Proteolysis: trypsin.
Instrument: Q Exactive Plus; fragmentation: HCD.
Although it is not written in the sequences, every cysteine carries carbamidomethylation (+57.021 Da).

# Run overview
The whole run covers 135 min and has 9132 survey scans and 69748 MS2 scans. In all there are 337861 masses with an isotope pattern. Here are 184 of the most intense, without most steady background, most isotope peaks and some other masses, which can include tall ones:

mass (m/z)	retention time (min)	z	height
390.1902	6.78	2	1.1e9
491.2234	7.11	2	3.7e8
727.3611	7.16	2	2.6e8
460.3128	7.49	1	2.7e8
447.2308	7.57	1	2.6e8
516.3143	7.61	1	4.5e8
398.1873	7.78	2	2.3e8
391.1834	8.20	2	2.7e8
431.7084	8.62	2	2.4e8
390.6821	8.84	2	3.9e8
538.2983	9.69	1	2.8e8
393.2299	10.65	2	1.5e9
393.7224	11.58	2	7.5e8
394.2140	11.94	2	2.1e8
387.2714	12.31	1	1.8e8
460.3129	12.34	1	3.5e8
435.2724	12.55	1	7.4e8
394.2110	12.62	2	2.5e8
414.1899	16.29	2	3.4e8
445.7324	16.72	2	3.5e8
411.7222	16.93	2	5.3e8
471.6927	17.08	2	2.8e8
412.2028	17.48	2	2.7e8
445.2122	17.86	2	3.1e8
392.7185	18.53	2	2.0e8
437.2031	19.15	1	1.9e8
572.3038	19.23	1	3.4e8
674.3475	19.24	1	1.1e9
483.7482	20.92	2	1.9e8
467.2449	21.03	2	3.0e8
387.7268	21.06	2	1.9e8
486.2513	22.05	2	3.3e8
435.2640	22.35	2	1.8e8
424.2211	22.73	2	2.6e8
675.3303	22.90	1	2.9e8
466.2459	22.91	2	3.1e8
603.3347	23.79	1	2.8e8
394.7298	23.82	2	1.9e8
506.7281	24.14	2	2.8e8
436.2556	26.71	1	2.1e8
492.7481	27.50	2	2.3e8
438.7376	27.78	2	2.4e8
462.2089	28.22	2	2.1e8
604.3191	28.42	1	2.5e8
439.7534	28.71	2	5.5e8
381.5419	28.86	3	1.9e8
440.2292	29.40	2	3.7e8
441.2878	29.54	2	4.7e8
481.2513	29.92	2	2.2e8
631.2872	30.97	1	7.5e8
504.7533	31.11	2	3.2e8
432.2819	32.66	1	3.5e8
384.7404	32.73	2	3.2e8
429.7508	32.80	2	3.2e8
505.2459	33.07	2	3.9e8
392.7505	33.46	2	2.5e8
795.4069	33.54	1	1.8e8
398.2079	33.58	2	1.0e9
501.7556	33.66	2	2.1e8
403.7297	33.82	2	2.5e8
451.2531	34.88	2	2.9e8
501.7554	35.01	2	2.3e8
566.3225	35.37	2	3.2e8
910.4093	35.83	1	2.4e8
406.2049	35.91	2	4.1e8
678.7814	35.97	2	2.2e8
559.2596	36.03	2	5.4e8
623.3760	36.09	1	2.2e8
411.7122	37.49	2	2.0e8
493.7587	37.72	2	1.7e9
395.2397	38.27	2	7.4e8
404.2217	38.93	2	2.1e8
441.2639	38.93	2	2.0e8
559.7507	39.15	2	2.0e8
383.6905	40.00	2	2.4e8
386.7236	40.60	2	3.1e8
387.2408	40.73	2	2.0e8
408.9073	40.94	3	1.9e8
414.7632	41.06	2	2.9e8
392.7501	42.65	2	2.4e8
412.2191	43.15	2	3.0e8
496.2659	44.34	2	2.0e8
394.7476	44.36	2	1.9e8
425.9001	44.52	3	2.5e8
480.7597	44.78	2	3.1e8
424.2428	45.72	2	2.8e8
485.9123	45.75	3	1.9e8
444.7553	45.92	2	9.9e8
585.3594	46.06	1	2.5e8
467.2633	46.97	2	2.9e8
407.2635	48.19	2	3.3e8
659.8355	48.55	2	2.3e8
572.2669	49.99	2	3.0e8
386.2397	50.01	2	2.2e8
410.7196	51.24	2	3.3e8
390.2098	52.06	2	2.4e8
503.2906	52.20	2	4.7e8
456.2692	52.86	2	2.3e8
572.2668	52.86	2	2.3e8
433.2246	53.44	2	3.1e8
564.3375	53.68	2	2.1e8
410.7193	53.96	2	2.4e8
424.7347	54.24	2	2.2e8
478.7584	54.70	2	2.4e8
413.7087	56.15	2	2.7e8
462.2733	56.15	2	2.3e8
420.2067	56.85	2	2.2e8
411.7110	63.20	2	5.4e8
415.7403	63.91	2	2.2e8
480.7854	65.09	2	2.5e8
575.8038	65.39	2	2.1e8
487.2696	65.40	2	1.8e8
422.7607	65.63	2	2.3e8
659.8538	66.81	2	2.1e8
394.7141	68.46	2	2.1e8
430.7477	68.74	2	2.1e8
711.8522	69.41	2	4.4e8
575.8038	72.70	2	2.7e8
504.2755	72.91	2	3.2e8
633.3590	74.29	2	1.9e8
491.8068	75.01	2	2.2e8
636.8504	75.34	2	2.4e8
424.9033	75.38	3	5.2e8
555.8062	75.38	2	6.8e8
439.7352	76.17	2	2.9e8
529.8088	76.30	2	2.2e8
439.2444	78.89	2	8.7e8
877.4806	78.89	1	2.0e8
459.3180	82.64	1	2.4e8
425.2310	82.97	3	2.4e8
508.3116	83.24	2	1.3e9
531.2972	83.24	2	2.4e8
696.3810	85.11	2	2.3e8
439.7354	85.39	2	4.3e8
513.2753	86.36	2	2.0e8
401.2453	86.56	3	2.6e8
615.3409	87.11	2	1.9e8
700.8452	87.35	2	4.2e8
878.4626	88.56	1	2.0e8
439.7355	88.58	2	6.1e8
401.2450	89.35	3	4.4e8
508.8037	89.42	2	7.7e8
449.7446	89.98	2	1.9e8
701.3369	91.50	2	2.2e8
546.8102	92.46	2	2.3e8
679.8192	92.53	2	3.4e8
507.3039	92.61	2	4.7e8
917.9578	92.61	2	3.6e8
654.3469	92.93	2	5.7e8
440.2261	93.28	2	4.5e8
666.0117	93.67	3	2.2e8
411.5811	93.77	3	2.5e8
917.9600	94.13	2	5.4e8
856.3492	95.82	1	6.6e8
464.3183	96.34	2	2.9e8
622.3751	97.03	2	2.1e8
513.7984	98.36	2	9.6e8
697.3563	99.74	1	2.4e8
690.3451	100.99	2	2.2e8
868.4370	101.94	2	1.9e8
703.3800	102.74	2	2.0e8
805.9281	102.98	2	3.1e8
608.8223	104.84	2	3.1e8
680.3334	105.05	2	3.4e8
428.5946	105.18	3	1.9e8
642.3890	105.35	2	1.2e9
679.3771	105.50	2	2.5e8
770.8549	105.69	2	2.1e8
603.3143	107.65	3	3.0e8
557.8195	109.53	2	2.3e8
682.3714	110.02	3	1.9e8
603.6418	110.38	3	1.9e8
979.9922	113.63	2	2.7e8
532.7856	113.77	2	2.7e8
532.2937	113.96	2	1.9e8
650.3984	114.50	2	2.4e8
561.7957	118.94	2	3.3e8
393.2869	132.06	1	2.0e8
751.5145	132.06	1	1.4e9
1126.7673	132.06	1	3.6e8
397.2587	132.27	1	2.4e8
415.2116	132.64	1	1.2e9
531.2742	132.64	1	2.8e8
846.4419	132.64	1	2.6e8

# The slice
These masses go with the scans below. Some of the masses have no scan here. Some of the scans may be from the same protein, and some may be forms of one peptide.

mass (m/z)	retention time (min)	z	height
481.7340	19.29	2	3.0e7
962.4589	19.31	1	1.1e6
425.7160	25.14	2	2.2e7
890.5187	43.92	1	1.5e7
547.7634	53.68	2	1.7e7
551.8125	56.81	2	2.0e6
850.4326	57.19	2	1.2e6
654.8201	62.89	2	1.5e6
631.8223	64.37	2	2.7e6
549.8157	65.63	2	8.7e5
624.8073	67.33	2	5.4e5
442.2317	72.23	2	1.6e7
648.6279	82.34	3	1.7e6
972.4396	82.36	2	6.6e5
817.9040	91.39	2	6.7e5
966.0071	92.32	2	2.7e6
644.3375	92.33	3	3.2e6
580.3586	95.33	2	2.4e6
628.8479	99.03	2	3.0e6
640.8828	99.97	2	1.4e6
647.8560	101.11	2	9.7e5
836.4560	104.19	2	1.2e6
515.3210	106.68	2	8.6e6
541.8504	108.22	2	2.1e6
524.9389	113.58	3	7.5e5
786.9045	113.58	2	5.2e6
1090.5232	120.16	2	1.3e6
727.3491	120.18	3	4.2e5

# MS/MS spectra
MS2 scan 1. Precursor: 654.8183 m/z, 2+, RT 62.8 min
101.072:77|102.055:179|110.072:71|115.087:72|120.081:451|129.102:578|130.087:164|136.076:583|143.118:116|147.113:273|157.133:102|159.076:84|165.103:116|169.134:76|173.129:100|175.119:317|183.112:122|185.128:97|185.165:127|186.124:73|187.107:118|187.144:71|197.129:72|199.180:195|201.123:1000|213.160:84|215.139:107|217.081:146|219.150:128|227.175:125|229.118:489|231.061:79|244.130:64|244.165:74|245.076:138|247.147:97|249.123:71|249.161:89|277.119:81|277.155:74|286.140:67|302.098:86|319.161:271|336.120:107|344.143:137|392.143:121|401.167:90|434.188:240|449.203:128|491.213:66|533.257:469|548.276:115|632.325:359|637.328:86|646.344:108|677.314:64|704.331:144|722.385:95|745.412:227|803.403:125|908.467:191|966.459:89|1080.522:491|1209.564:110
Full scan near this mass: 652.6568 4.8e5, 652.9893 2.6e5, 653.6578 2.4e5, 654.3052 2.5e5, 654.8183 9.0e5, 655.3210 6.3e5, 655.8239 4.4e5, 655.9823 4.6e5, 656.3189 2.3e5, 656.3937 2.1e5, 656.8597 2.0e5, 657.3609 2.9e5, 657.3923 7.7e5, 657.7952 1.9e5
Best match: VEGDYLVVN(deam)GDK (confidence 0.99)
Peak assignments: 102.055: immonium E, 129.102: y1-H2O, 130.087: y1-NH3, 136.076: immonium Y, 147.113: y1, 185.165: int LV-CO, 201.123: a2, 213.160: int LV, 229.118: b2, 244.130: y2-H2O, 249.161: int YL-CO, 277.155: int YL, 286.140: b3, 302.098: int EGD, 319.161: y3, 336.120: int GDY, 401.167: b4, 434.188: y4, 449.203: int GDYL, 533.257: y5, 632.325: y6, 677.314: b6, 745.412: y7, 908.467: y8, 1080.522: y10, 1209.564: y11

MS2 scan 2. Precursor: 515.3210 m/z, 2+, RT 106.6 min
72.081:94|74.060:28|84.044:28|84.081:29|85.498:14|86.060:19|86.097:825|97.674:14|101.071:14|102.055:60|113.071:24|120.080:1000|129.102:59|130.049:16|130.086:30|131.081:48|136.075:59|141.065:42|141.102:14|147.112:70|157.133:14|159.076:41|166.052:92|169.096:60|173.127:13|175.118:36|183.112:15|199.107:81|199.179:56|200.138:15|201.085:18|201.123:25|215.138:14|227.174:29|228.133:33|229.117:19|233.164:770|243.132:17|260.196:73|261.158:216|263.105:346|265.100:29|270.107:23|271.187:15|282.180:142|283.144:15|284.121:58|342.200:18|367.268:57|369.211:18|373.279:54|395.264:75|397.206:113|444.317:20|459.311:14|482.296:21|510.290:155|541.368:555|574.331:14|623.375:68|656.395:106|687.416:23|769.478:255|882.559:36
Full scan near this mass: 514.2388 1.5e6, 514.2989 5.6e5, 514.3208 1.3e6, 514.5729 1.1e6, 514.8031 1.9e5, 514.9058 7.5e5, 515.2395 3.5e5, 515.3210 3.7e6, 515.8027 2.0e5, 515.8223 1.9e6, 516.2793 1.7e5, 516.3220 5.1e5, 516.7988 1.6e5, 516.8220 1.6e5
Best match: FLLDPALIK (confidence 0.99)
Peak assignments: 84.081: immonium K-NH3, 86.097: immonium L/I, 120.080: immonium F, 129.102: y1-H2O, 130.086: y1-NH3, 141.102: int PA-CO, 147.112: y1, 169.096: int PA, 199.179: int LL-CO, 201.123: int LD-CO, 227.174: int LL, 229.117: int LD, 233.164: a2, 260.196: y2, 261.158: b2, 271.187: y5++, 282.180: int PAL, 284.121: int DPA, 342.200: int LLD, 373.279: y3, 395.264: int PALI, 397.206: int LDPA, 444.317: y4, 541.368: y5, 656.395: y6, 769.478: y7, 882.559: y8

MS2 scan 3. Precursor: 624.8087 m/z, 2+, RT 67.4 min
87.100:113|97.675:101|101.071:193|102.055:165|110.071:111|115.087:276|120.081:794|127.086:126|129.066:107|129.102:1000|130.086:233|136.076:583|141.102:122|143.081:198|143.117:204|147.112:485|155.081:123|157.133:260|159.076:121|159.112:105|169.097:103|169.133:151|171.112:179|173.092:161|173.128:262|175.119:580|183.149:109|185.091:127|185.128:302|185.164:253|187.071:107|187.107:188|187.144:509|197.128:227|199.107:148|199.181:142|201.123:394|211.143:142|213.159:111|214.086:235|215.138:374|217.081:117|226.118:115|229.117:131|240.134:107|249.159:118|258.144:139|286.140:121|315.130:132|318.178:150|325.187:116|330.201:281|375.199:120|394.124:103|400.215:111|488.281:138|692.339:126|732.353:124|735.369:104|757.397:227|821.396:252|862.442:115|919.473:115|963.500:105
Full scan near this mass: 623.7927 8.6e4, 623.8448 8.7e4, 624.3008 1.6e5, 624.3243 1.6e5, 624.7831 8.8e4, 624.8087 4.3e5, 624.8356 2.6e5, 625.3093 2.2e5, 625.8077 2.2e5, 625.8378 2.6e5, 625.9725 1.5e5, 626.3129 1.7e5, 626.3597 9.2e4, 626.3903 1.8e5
Best match: AADGIWM(ox)AVGNK (confidence 0.90)
Peak assignments: 115.087: a2, 129.102: y1-H2O, 130.086: y1-NH3, 143.081: b2, 147.112: y1, 315.130: b4, 318.178: y3, 400.215: y4-NH3, 488.281: y5, 757.397: y7-CH4SO, 821.396: y7

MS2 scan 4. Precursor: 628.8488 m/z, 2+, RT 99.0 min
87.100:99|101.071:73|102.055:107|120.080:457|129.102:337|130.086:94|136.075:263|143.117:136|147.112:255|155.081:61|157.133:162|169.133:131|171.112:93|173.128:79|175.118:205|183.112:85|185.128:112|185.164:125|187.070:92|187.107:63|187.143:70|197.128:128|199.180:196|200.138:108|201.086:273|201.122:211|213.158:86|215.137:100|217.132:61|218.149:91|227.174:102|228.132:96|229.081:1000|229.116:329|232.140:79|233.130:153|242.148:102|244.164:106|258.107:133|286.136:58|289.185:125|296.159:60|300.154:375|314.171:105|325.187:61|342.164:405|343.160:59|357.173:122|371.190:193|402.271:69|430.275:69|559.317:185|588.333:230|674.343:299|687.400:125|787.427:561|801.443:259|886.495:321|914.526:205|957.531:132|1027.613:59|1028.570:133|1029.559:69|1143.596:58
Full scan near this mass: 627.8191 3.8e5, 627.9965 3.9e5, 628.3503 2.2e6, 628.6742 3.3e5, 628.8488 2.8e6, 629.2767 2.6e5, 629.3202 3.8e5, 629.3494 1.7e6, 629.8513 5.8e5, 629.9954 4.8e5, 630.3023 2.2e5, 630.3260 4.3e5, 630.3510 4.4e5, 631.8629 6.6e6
Best match: LDAAVLDEVVGR (confidence 0.99)
Peak assignments: 102.055: immonium E, 175.118: y1, 201.122: a2, 229.116: b2, 232.140: y2, 242.148: int AAV, 258.107: int DAA, 300.154: b3, 357.173: int DAAV, 371.190: b4, 430.275: y4, 559.317: y5, 674.343: y6, 787.427: y7, 886.495: y8, 957.531: y9, 1028.570: y10, 1143.596: y11

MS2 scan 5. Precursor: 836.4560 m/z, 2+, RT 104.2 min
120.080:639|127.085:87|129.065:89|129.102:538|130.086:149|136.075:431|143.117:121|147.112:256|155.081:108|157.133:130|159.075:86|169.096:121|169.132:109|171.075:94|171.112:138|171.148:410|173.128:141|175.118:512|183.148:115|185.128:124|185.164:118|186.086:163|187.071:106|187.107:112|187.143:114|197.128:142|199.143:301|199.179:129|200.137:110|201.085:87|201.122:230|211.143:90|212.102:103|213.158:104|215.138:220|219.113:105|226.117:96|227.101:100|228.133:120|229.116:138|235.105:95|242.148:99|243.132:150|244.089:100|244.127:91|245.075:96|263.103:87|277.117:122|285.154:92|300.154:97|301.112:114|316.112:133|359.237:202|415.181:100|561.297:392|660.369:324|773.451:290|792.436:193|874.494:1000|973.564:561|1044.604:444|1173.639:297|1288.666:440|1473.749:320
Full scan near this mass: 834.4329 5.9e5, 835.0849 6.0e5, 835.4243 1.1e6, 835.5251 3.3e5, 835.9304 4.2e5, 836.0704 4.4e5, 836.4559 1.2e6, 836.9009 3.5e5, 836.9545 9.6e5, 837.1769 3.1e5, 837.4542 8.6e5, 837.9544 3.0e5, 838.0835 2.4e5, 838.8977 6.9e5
Best match: VVGQDEAVTLVSDAIR (confidence 0.90)
Peak assignments: 143.117: int AV-CO, 157.133: int AI-CO, 159.075: int DA-CO, 169.096: int VS-H2O, 171.112: int AV, 171.148: a2, 173.128: int VT-CO, 175.118: y1, 185.128: int AI, 185.164: int LV-CO, 186.086: int GQ, 187.071: int DA, 187.107: int VS, 187.143: int TL-CO, 197.128: int TL-H2O, 199.143: b2, 201.085: int EA, 201.122: int VT, 213.158: int LV, 215.138: int TL, 244.089: int QD, 245.075: int DE, 285.154: int VGQ, 300.154: int EAV, 301.112: int GQD, 316.112: int DEA, 359.237: y3, 415.181: int DEAV, 561.297: y5, 660.369: y6, 773.451: y7, 874.494: y8, 973.564: y9, 1044.604: y10, 1173.639: y11, 1288.666: y12, 1473.749: y14

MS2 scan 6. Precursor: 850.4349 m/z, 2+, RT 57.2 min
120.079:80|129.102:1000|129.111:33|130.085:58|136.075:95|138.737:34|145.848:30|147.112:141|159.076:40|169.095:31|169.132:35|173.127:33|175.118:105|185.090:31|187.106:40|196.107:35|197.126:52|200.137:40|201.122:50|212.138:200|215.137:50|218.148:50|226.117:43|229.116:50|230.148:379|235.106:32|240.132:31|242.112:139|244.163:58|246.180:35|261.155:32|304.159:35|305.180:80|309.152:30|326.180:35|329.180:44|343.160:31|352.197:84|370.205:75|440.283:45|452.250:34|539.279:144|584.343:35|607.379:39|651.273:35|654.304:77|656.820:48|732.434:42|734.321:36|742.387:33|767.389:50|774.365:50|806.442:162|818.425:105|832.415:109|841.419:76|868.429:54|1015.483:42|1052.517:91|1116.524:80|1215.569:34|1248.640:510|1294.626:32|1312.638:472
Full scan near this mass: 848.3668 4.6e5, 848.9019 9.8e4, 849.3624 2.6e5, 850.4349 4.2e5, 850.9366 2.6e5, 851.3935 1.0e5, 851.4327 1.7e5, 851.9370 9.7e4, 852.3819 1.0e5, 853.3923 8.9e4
Best match: GTTKPVTM(ox)TIDSFSAK (confidence 0.99)
Peak assignments: 120.079: immonium F, 129.102: y1-H2O, 130.085: y1-NH3, 147.112: y1, 159.076: b2, 200.137: y2-H2O, 201.122: y2-NH3, 218.148: y2, 242.112: b3-H2O, 305.180: y3, 370.205: b4-H2O, 452.250: y4, 539.279: y5, 584.343: b6, 654.304: y6, 656.820: y12++, 767.389: y7, 818.425: precursor-CH4SO++, 832.415: b8, 841.419: precursor-H2O++, 868.429: y8, 1015.483: y9, 1052.517: y10-CH4SO, 1116.524: y10, 1215.569: y11, 1248.640: y12-CH4SO, 1294.626: y12-H2O, 1312.638: y12

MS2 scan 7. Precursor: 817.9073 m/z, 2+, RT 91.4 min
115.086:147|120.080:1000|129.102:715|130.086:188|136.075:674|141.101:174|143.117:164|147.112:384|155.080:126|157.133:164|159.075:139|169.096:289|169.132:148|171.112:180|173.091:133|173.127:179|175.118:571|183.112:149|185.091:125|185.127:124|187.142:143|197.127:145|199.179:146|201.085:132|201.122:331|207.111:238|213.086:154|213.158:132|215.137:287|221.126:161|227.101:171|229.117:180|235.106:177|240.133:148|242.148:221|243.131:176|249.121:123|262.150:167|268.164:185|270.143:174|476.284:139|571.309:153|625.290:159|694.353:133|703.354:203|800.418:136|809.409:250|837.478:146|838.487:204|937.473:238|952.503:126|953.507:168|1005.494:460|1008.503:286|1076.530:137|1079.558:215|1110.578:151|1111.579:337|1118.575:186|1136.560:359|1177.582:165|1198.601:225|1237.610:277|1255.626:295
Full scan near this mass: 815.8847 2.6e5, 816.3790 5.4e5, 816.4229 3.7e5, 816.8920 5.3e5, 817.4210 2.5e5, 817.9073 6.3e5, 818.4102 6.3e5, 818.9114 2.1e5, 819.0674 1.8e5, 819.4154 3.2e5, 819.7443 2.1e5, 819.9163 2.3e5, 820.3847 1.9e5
Best match: LDPATGAAQALAESYR at M+1 (confidence 0.90)
Peak assignments: 136.075: immonium Y, 175.118: y1, 201.122: a2, 229.117: b2, 270.143: int PAT, 625.290: y5, 694.353: y14-H2O++, 703.354: y14++, 809.409: y7, 937.473: y8, 1008.503: y9, 1136.560: y11, 1237.610: y12

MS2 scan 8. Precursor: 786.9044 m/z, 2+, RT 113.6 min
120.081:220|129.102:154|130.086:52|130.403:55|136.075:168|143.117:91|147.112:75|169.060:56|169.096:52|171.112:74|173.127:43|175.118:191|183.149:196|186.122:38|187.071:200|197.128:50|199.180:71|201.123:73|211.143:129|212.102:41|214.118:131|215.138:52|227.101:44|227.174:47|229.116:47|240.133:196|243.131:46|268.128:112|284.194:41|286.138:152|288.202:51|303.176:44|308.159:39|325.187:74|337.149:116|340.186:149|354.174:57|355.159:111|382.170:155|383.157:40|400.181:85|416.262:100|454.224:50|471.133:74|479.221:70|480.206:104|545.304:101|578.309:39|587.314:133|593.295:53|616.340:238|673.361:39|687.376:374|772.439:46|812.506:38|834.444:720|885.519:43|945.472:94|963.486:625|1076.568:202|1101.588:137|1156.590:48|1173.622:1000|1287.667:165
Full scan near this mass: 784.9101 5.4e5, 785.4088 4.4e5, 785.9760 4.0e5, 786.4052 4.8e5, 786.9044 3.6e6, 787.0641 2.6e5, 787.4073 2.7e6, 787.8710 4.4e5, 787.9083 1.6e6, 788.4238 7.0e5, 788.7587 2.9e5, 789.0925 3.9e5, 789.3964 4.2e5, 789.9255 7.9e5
Best match: EGVNPLEFAAEQLR (confidence 0.99)
Peak assignments: 120.081: immonium F, 169.060: b2-H2O, 175.118: y1, 183.149: int PL-CO, 186.122: int VN-CO, 187.071: b2, 211.143: int PL, 212.102: int NP, 214.118: int VN, 268.128: b3-H2O, 286.138: b3, 288.202: y2, 325.187: int NPL, 340.186: int PLE, 382.170: b4-H2O, 383.157: b4-NH3, 400.181: b4, 416.262: y3, 479.221: b5-H2O, 480.206: b5-NH3, 545.304: y4, 578.309: y10-H2O++, 587.314: y10++, 593.295: b6-NH3, 616.340: y5, 687.376: y6, 834.444: y7, 945.472: y8-H2O, 963.486: y8, 1076.568: y9, 1156.590: y10-NH3, 1173.622: y10, 1287.667: y11

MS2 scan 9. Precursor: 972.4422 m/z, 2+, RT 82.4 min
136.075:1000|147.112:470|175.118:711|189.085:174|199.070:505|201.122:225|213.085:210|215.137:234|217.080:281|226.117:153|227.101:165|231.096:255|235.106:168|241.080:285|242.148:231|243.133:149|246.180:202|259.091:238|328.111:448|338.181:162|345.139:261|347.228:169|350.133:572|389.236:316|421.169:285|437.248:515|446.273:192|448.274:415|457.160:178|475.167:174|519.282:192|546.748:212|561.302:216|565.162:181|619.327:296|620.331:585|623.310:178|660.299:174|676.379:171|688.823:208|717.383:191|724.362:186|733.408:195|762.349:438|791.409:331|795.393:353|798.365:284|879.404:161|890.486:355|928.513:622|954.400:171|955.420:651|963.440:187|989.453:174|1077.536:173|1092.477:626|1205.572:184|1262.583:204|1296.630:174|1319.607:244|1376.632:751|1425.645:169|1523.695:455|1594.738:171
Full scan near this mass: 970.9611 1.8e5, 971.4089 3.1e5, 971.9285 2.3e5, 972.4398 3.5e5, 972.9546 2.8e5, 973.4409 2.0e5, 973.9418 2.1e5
Best match: DAYAFGGGLHCATADVYR (confidence 0.99)
Peak assignments: 136.075: immonium Y, 175.118: y1, 235.106: int AY, 338.181: y2, 350.133: b3, 421.169: b4, 437.248: y3, 546.748: y9++, 623.310: y5, 660.299: y12++, 688.823: y13++, 724.362: y6, 762.349: y14++, 795.393: y7, 879.404: y16++, 955.420: y8, 963.440: precursor-H2O++, 989.453: b10, 1092.477: y9, 1205.572: y10, 1262.583: y11, 1319.607: y12, 1376.632: y13, 1523.695: y14, 1594.738: y15

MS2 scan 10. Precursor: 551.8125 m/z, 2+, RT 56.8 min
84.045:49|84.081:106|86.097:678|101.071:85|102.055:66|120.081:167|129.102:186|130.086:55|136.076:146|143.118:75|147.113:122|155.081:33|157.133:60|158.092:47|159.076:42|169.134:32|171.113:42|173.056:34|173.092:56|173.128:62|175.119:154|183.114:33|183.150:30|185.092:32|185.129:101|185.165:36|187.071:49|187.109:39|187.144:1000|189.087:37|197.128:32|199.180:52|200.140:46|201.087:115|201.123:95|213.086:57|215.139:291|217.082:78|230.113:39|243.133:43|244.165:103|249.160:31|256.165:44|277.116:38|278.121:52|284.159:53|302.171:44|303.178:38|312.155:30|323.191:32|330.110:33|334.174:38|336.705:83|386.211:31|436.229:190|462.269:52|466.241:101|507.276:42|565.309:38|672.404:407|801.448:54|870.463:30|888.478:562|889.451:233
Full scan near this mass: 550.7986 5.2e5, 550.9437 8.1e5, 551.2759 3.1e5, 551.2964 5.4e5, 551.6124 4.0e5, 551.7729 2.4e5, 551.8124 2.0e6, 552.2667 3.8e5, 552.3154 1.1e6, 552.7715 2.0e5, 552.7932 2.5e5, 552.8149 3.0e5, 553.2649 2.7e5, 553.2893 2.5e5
Best match: TISEPLSVTR (confidence 0.90)
Peak assignments: 84.045: immonium E-H2O, 86.097: immonium L/I, 102.055: immonium E, 158.092: y1-NH3, 173.128: int IS-CO, 175.119: y1, 183.114: int IS-H2O, 187.109: int SV, 187.144: a2, 189.087: int SE-CO, 197.128: b2-H2O, 201.123: int IS, 215.139: b2, 217.082: int SE, 284.159: b3-H2O, 302.171: b3, 336.705: y6++, 436.229: y8-NH3++, 462.269: y4, 672.404: y6, 801.448: y7, 870.463: y8-H2O, 888.478: y8

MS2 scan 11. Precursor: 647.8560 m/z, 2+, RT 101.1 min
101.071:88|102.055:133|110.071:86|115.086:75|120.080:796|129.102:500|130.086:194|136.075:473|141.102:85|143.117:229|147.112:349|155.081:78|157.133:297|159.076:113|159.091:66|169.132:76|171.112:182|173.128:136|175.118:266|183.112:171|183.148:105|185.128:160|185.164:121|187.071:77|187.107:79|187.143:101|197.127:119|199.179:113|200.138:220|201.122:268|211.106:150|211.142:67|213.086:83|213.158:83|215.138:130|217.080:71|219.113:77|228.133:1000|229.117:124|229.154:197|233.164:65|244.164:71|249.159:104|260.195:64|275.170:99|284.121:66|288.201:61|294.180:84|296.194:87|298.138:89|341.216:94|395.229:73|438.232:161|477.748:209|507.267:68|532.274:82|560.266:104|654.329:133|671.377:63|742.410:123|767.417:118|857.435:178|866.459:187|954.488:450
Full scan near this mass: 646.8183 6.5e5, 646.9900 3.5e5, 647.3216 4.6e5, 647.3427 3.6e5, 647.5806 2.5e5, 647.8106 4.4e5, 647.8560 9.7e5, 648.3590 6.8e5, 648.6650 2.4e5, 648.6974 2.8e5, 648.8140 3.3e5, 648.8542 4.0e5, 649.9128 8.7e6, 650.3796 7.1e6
Best match: LNLPDAYITFK (confidence 0.99)
Peak assignments: 120.080: immonium F, 129.102: y1-H2O, 130.086: y1-NH3, 136.075: immonium Y, 147.112: y1, 159.076: int DA-CO, 183.148: int LP-CO, 187.071: int DA, 187.143: int IT-CO, 197.127: int IT-H2O, 200.138: a2, 211.106: b2-NH3, 211.142: int LP, 213.086: int PD, 215.138: int IT, 228.133: b2, 284.121: int PDA, 294.180: y2, 341.216: b3, 395.229: y3, 477.748: y8++, 560.266: int PDAYI, 671.377: y5, 742.410: y6, 857.435: y7, 954.488: y8

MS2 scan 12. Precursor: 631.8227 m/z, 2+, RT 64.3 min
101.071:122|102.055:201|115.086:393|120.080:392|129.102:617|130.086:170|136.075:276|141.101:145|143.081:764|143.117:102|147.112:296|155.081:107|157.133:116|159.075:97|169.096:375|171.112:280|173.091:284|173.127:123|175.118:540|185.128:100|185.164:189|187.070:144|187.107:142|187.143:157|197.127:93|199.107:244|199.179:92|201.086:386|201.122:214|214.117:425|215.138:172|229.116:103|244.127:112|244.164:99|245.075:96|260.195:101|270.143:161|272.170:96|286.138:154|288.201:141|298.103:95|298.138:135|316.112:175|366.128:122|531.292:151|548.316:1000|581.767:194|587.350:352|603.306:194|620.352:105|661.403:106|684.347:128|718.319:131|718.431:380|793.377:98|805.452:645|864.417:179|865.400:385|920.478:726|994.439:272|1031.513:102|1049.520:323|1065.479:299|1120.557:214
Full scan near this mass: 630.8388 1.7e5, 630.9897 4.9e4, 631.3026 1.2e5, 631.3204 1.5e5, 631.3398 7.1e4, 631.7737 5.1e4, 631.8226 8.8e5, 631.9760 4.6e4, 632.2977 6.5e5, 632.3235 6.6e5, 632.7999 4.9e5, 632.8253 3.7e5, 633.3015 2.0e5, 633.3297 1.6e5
Best match: AAAEDSGLPLYR (confidence 0.99)
Peak assignments: 102.055: immonium E, 115.086: a2, 136.075: immonium Y, 143.081: b2, 175.118: y1, 214.117: b3, 298.103: int AED-H2O, 316.112: int AED, 531.292: y4-NH3, 548.316: y4, 661.403: y5, 805.452: y7, 920.478: y8, 1031.513: y9-H2O, 1049.520: y9, 1120.557: y10

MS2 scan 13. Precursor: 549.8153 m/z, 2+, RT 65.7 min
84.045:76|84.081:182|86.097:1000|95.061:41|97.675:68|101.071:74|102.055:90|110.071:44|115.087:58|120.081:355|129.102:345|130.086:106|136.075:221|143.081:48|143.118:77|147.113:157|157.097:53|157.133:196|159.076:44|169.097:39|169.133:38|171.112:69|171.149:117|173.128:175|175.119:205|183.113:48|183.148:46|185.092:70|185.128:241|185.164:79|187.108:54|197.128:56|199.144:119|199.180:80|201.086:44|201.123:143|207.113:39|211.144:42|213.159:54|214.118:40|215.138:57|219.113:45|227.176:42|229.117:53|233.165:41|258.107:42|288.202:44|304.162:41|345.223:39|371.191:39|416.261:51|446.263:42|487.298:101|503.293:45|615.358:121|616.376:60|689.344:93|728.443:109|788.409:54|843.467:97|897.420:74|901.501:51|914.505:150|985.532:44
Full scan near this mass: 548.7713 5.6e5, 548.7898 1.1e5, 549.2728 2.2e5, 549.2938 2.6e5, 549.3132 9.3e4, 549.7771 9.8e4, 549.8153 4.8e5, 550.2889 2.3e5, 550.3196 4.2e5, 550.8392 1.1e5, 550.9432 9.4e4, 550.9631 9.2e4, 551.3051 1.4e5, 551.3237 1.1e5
Best match: LAADLQAAGIR (confidence 0.99)
Peak assignments: 84.045: immonium Q-NH3, 86.097: immonium L/I, 101.071: immonium Q, 157.133: a2, 175.119: y1, 185.128: b2, 258.107: int AAD, 288.202: y2, 345.223: y3, 371.191: b4, 416.261: y4, 487.298: y5, 615.358: y6, 728.443: y7, 843.467: y8, 914.505: y9, 985.532: y10

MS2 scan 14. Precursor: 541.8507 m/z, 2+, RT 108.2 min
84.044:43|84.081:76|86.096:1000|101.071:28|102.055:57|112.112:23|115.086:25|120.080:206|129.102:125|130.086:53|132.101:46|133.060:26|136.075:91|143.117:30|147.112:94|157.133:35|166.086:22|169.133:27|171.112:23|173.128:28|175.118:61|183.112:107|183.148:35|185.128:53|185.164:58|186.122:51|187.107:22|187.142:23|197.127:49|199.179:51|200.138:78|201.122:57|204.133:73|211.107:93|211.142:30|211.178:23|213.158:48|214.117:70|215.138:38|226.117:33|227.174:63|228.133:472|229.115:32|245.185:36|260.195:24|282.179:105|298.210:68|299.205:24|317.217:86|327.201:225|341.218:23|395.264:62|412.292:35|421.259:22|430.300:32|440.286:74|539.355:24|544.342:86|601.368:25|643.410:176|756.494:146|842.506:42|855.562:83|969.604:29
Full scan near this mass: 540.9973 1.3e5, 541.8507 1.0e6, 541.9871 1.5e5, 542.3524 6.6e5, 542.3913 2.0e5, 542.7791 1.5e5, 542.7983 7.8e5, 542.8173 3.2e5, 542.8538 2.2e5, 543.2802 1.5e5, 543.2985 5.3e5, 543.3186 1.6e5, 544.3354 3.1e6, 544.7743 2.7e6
Best match: LNVLVNILGK (confidence 0.99)
Peak assignments: 84.081: immonium K-NH3, 86.096: immonium L/I, 129.102: y1-H2O, 130.086: y1-NH3, 143.117: int LG-CO, 147.112: y1, 171.112: int LG, 185.164: int VL-CO, 186.122: y2-H2O, 187.107: y2-NH3, 199.179: int IL-CO, 200.138: a2, 204.133: y2, 211.107: b2-NH3, 213.158: int VL, 214.117: int NV, 227.174: int IL, 228.133: b2, 299.205: a3, 317.217: y3, 327.201: b3, 341.218: int NIL, 412.292: y4-H2O, 430.300: y4, 440.286: b4, 539.355: b5, 544.342: y5, 643.410: y6, 756.494: y7, 855.562: y8, 969.604: y9

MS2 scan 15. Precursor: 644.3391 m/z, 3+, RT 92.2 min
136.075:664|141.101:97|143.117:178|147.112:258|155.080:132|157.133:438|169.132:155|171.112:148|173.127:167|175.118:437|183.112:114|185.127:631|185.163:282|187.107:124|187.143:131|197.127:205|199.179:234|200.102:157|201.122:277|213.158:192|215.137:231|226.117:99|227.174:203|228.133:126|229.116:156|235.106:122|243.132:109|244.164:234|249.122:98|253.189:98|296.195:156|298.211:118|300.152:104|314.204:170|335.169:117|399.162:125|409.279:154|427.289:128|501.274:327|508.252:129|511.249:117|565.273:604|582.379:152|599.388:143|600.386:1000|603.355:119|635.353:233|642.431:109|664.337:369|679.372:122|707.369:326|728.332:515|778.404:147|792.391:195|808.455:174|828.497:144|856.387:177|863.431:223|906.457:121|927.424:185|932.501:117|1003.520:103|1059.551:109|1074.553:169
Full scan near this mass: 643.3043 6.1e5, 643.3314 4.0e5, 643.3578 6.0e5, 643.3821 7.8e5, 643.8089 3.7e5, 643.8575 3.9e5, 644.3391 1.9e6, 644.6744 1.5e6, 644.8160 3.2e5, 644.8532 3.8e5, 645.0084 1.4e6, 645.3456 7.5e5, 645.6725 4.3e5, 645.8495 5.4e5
Best match: IALPGPTTGPVAQYGSM(ox)VR (confidence 0.99)
Peak assignments: 136.075: immonium Y, 157.133: a2, 175.118: y1, 185.127: b2, 298.211: b3, 300.152: int PTT, 501.274: y5-CH4SO, 508.252: y4, 511.249: int PGPTTG, 565.273: y5, 664.337: y6-CH4SO, 728.332: y6, 792.391: y7-CH4SO, 808.455: b9, 856.387: y7, 863.431: y8-CH4SO, 927.424: y8, 1059.551: y10-CH4SO

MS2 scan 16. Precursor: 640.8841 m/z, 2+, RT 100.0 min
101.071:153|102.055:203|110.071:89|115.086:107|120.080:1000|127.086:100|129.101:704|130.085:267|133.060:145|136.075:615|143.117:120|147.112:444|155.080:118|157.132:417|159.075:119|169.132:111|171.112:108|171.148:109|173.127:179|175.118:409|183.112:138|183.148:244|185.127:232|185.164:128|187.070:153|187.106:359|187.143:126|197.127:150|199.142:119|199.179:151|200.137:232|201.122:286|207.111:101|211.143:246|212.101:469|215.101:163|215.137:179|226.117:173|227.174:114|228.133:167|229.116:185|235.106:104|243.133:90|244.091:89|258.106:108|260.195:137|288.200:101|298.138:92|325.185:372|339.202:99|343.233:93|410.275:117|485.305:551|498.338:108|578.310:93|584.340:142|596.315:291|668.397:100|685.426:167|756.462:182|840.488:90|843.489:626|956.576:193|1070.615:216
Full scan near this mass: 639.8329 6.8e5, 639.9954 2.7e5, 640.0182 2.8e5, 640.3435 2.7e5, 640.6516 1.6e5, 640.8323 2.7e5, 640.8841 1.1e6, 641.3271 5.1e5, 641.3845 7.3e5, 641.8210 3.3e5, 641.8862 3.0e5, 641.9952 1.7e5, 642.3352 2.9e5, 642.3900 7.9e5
Best match: LPNISASLPQLK (confidence 0.99)
Peak assignments: 101.071: immonium Q, 129.101: y1-H2O, 130.085: y1-NH3, 147.112: y1, 183.148: a2, 211.143: b2, 260.195: y2, 325.185: b3, 339.202: int LPQ, 485.305: y4, 584.340: y11++, 668.397: y6-NH3, 685.426: y6, 756.462: y7, 843.489: y8, 956.576: y9, 1070.615: y10

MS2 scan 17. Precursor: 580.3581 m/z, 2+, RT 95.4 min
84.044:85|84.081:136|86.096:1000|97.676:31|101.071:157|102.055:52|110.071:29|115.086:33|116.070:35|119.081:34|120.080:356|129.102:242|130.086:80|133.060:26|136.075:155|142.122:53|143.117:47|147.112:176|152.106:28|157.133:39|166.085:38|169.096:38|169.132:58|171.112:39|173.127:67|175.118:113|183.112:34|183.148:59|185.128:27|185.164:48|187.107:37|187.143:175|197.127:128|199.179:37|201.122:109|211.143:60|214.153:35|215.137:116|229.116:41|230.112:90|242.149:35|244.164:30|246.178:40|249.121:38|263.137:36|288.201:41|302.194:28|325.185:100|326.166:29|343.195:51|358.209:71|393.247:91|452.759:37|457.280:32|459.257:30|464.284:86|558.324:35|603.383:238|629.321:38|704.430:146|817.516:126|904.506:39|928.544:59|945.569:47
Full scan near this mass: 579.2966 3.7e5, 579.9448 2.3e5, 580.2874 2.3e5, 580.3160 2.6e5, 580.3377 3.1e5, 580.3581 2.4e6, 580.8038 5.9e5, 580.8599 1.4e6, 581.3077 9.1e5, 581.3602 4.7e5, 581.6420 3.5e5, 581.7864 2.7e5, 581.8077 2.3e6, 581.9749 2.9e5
Best match: LTQLTPIFVK (confidence 0.99)
Peak assignments: 84.044: immonium Q-NH3, 84.081: immonium K-NH3, 86.096: immonium L/I, 101.071: immonium Q, 120.080: immonium F, 129.102: y1-H2O, 130.086: y1-NH3, 147.112: y1, 183.148: int PI-CO, 187.143: a2, 197.127: b2-H2O, 211.143: int PI, 214.153: int QL-CO, 215.137: b2, 230.112: int TQ, 242.149: int QL, 246.178: y2, 302.194: y5++, 325.185: b3-H2O, 326.166: b3-NH3, 343.195: b3, 358.209: int PIF, 393.247: y3, 457.280: int PIFV, 459.257: int TPIF, 464.284: y8-H2O++, 603.383: y5, 704.430: y6, 817.516: y7, 928.544: y8-NH3, 945.569: y8

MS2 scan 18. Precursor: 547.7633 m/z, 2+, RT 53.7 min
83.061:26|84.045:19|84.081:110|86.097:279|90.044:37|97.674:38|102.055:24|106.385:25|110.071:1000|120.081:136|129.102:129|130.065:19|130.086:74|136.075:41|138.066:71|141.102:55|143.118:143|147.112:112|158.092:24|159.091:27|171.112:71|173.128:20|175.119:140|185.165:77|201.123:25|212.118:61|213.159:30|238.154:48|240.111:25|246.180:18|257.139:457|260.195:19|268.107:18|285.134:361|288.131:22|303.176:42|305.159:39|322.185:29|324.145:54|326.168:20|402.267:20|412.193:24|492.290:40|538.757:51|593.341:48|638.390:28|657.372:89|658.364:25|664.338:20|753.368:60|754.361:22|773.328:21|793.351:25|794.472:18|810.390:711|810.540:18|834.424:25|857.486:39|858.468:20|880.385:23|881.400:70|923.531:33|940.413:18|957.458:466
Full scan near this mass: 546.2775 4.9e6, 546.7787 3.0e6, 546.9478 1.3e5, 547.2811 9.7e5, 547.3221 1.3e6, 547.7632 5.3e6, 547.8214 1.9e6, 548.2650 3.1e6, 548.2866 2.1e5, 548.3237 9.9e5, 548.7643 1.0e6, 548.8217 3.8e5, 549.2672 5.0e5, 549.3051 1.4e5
Best match: HFGCTGIFR (confidence 0.99)
Peak assignments: 86.097: immonium L/I, 110.071: immonium H, 120.081: immonium F, 143.118: int GI-CO, 158.092: y1-NH3, 171.112: int GI, 175.119: y1, 257.139: a2, 285.134: b2, 305.159: y2-NH3, 322.185: y2, 324.145: b3-H2O, 492.290: y4, 538.757: precursor-H2O++, 593.341: y5, 753.368: y6, 810.390: y7, 957.458: y8

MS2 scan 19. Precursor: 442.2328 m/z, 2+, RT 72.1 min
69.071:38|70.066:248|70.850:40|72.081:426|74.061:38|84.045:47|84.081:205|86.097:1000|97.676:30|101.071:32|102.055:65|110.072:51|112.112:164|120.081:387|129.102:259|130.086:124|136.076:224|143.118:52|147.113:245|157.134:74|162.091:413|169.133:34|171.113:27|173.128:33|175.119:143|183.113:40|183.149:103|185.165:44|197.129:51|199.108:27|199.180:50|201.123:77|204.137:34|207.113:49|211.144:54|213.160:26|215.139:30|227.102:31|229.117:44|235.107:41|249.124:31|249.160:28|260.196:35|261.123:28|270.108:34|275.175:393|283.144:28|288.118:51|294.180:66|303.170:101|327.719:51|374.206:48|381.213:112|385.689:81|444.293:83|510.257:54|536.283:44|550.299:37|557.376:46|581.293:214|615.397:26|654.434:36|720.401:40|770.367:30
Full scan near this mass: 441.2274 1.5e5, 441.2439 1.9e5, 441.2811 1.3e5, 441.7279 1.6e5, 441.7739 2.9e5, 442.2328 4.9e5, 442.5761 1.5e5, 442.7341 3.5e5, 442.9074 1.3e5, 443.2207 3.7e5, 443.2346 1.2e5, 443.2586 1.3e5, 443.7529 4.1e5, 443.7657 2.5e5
Best match: unknown

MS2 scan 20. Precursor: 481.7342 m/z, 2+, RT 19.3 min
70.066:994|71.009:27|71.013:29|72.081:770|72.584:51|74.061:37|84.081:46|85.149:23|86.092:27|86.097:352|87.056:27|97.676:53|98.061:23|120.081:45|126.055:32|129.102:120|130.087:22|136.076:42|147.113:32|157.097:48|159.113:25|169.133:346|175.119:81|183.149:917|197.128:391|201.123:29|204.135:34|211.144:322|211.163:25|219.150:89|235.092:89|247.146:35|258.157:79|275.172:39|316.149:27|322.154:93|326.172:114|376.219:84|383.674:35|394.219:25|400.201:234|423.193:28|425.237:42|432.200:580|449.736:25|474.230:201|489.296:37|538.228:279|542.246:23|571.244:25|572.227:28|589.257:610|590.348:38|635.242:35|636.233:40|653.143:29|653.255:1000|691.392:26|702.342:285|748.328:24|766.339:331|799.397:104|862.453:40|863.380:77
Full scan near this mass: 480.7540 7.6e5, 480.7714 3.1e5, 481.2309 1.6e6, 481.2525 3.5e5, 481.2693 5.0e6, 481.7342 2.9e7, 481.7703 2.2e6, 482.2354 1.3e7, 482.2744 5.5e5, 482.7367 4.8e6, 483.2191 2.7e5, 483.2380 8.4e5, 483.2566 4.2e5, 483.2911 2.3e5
Best match: VPIDSEM(ox)R (confidence 0.99)
Peak assignments: 70.066: immonium P, 72.081: immonium V, 86.097: immonium L/I, 169.133: a2, 175.119: y1, 183.149: int PI-CO, 197.128: b2, 211.144: int PI, 258.157: y2-CH4SO, 316.149: int IDS, 322.154: y2, 326.172: int PID, 383.674: y6++, 400.201: y7-CH4SO++, 423.193: y7-H2O++, 425.237: b4, 432.200: y7++, 449.736: precursor-CH4SO++, 474.230: y4-CH4SO, 538.228: y4, 542.246: int PIDSE, 589.257: y5-CH4SO, 635.242: y5-H2O, 636.233: y5-NH3, 653.255: y5, 702.342: y6-CH4SO, 748.328: y6-H2O, 766.339: y6, 799.397: y7-CH4SO

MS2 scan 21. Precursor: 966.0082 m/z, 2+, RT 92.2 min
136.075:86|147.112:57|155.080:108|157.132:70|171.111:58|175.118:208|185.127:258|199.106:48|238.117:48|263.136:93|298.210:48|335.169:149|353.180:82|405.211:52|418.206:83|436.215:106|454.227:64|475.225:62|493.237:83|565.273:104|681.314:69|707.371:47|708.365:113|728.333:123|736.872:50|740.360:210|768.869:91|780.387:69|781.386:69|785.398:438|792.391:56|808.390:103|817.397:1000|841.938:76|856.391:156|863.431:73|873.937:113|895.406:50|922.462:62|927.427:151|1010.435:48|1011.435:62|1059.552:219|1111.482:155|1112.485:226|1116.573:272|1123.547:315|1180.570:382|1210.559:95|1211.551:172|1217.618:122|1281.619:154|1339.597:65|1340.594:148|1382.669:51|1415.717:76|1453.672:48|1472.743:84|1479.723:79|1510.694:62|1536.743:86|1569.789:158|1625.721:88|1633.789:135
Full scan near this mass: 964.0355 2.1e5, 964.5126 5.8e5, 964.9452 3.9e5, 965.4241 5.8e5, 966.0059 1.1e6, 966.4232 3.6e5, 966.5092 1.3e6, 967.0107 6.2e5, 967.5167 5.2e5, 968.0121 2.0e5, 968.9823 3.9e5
Same neutral mass as scan 15, in a different charge state and at about the same time. Recurring here: that scan's b2, b3, y1, y5, y6, y7 and y8.
Best match: IALPGPTTGPVAQYGSM(ox)VR (confidence 0.99)
Peak assignments: 136.075: immonium Y, 155.080: int PG, 157.132: a2, 171.111: int VA, 175.118: y1, 185.127: b2, 199.106: int PT, 298.210: b3, 353.180: int PGPT, 454.227: int PGPTT, 565.273: y5, 708.365: y14-CH4SO++, 728.333: y6, 736.872: y15-CH4SO++, 740.360: y14++, 768.869: y15++, 785.398: y16-CH4SO++, 792.391: y7-CH4SO, 808.390: y16-H2O++, 817.397: y16++, 841.938: y17-CH4SO++, 856.391: y7, 863.431: y8-CH4SO, 873.937: y17++, 927.427: y8, 1059.552: y10-CH4SO, 1116.573: y11-CH4SO, 1123.547: y10, 1180.570: y11, 1217.618: y12-CH4SO, 1281.619: y12, 1382.669: y13, 1415.717: y14-CH4SO, 1472.743: y15-CH4SO, 1479.723: y14, 1536.743: y15, 1569.789: y16-CH4SO, 1633.789: y16

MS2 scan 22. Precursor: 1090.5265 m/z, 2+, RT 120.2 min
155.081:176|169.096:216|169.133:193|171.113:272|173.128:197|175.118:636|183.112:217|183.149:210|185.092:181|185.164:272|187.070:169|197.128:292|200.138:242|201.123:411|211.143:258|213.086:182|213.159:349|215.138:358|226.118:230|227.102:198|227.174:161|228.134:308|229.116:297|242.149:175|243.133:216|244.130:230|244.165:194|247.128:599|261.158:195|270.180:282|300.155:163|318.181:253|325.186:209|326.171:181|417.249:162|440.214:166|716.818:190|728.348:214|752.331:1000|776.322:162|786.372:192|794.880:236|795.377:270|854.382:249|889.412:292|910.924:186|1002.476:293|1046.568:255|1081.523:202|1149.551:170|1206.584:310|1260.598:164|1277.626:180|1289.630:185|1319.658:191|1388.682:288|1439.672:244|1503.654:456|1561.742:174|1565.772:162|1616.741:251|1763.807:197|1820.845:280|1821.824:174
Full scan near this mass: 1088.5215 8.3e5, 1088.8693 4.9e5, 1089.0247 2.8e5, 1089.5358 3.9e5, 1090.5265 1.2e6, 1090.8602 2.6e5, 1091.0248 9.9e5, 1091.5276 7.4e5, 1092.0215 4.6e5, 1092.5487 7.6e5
Best match: ADGEELLVM(ox)REEDIFGIVE (confidence 0.99)
Peak assignments: 187.070: b2, 229.116: y2-H2O, 247.128: y2, 270.180: int GIV, 318.181: int IFG, 417.249: int FGIV, 728.348: b7, 752.331: b13++, 910.924: b16++, 1081.523: precursor-H2O++, 1206.584: y10, 1289.630: y11-CH4SO, 1503.654: b13, 1565.772: y13, 1616.741: b14, 1763.807: b15

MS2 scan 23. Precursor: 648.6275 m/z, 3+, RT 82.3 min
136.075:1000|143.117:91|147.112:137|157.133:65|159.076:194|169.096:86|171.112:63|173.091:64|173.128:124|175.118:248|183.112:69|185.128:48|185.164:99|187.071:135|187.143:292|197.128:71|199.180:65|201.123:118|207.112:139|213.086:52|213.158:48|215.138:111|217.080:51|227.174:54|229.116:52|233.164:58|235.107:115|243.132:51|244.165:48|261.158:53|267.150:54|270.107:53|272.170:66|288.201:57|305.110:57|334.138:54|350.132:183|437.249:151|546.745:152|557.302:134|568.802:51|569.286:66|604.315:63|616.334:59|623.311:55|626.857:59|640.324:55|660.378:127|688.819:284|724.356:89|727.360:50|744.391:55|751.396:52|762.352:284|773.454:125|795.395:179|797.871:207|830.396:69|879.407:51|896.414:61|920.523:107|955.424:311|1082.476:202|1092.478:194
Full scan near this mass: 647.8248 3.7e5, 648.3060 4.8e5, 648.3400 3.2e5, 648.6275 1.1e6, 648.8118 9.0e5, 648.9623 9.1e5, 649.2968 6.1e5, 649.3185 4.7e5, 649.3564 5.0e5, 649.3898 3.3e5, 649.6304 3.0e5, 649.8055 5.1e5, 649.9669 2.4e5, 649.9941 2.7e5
Same neutral mass as scan 9, at another charge and at about the same time. The peaks in common include that scan's y6, y7, y8, y9, y9++, y13++, y14++ and y16++.
Best match: DAYAFGGGLHCATADVYR (confidence 0.99)
Peak assignments: 136.075: immonium Y, 143.117: int GL-CO, 159.076: a2, 171.112: int GL, 173.091: int AT, 175.118: y1, 187.071: b2, 207.112: int AY-CO, 235.107: int AY, 350.132: b3, 437.249: y3, 546.745: y9++, 623.311: y5, 688.819: y13++, 724.356: y6, 762.352: y14++, 795.395: y7, 797.871: y15++, 879.407: y16++, 955.424: y8, 1092.478: y9

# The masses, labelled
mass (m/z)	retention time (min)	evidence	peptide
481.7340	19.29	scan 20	VPIDSEM(ox)R
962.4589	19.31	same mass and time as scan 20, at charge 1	VPIDSEM(ox)R
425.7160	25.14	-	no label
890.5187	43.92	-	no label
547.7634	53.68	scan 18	HFGCTGIFR
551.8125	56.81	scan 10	TISEPLSVTR
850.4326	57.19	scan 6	GTTKPVTM(ox)TIDSFSAK
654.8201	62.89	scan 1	VEGDYLVVN(deam)GDK
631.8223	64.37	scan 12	AAAEDSGLPLYR
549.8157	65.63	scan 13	LAADLQAAGIR
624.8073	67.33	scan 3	AADGIWM(ox)AVGNK
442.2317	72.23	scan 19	no label
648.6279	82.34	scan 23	DAYAFGGGLHCATADVYR
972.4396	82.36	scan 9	DAYAFGGGLHCATADVYR
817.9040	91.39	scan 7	LDPATGAAQALAESYR at M+1
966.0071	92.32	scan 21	IALPGPTTGPVAQYGSM(ox)VR
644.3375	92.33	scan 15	IALPGPTTGPVAQYGSM(ox)VR
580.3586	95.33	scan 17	LTQLTPIFVK
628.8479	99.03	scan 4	LDAAVLDEVVGR
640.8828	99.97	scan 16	LPNISASLPQLK
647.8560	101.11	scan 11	LNLPDAYITFK
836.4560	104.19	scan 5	VVGQDEAVTLVSDAIR
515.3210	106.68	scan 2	FLLDPALIK
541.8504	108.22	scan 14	LNVLVNILGK
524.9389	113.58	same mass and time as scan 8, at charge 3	EGVNPLEFAAEQLR
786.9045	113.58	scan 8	EGVNPLEFAAEQLR
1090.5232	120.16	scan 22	ADGEELLVM(ox)REEDIFGIVE
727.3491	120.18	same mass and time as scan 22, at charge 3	ADGEELLVM(ox)REEDIFGIVE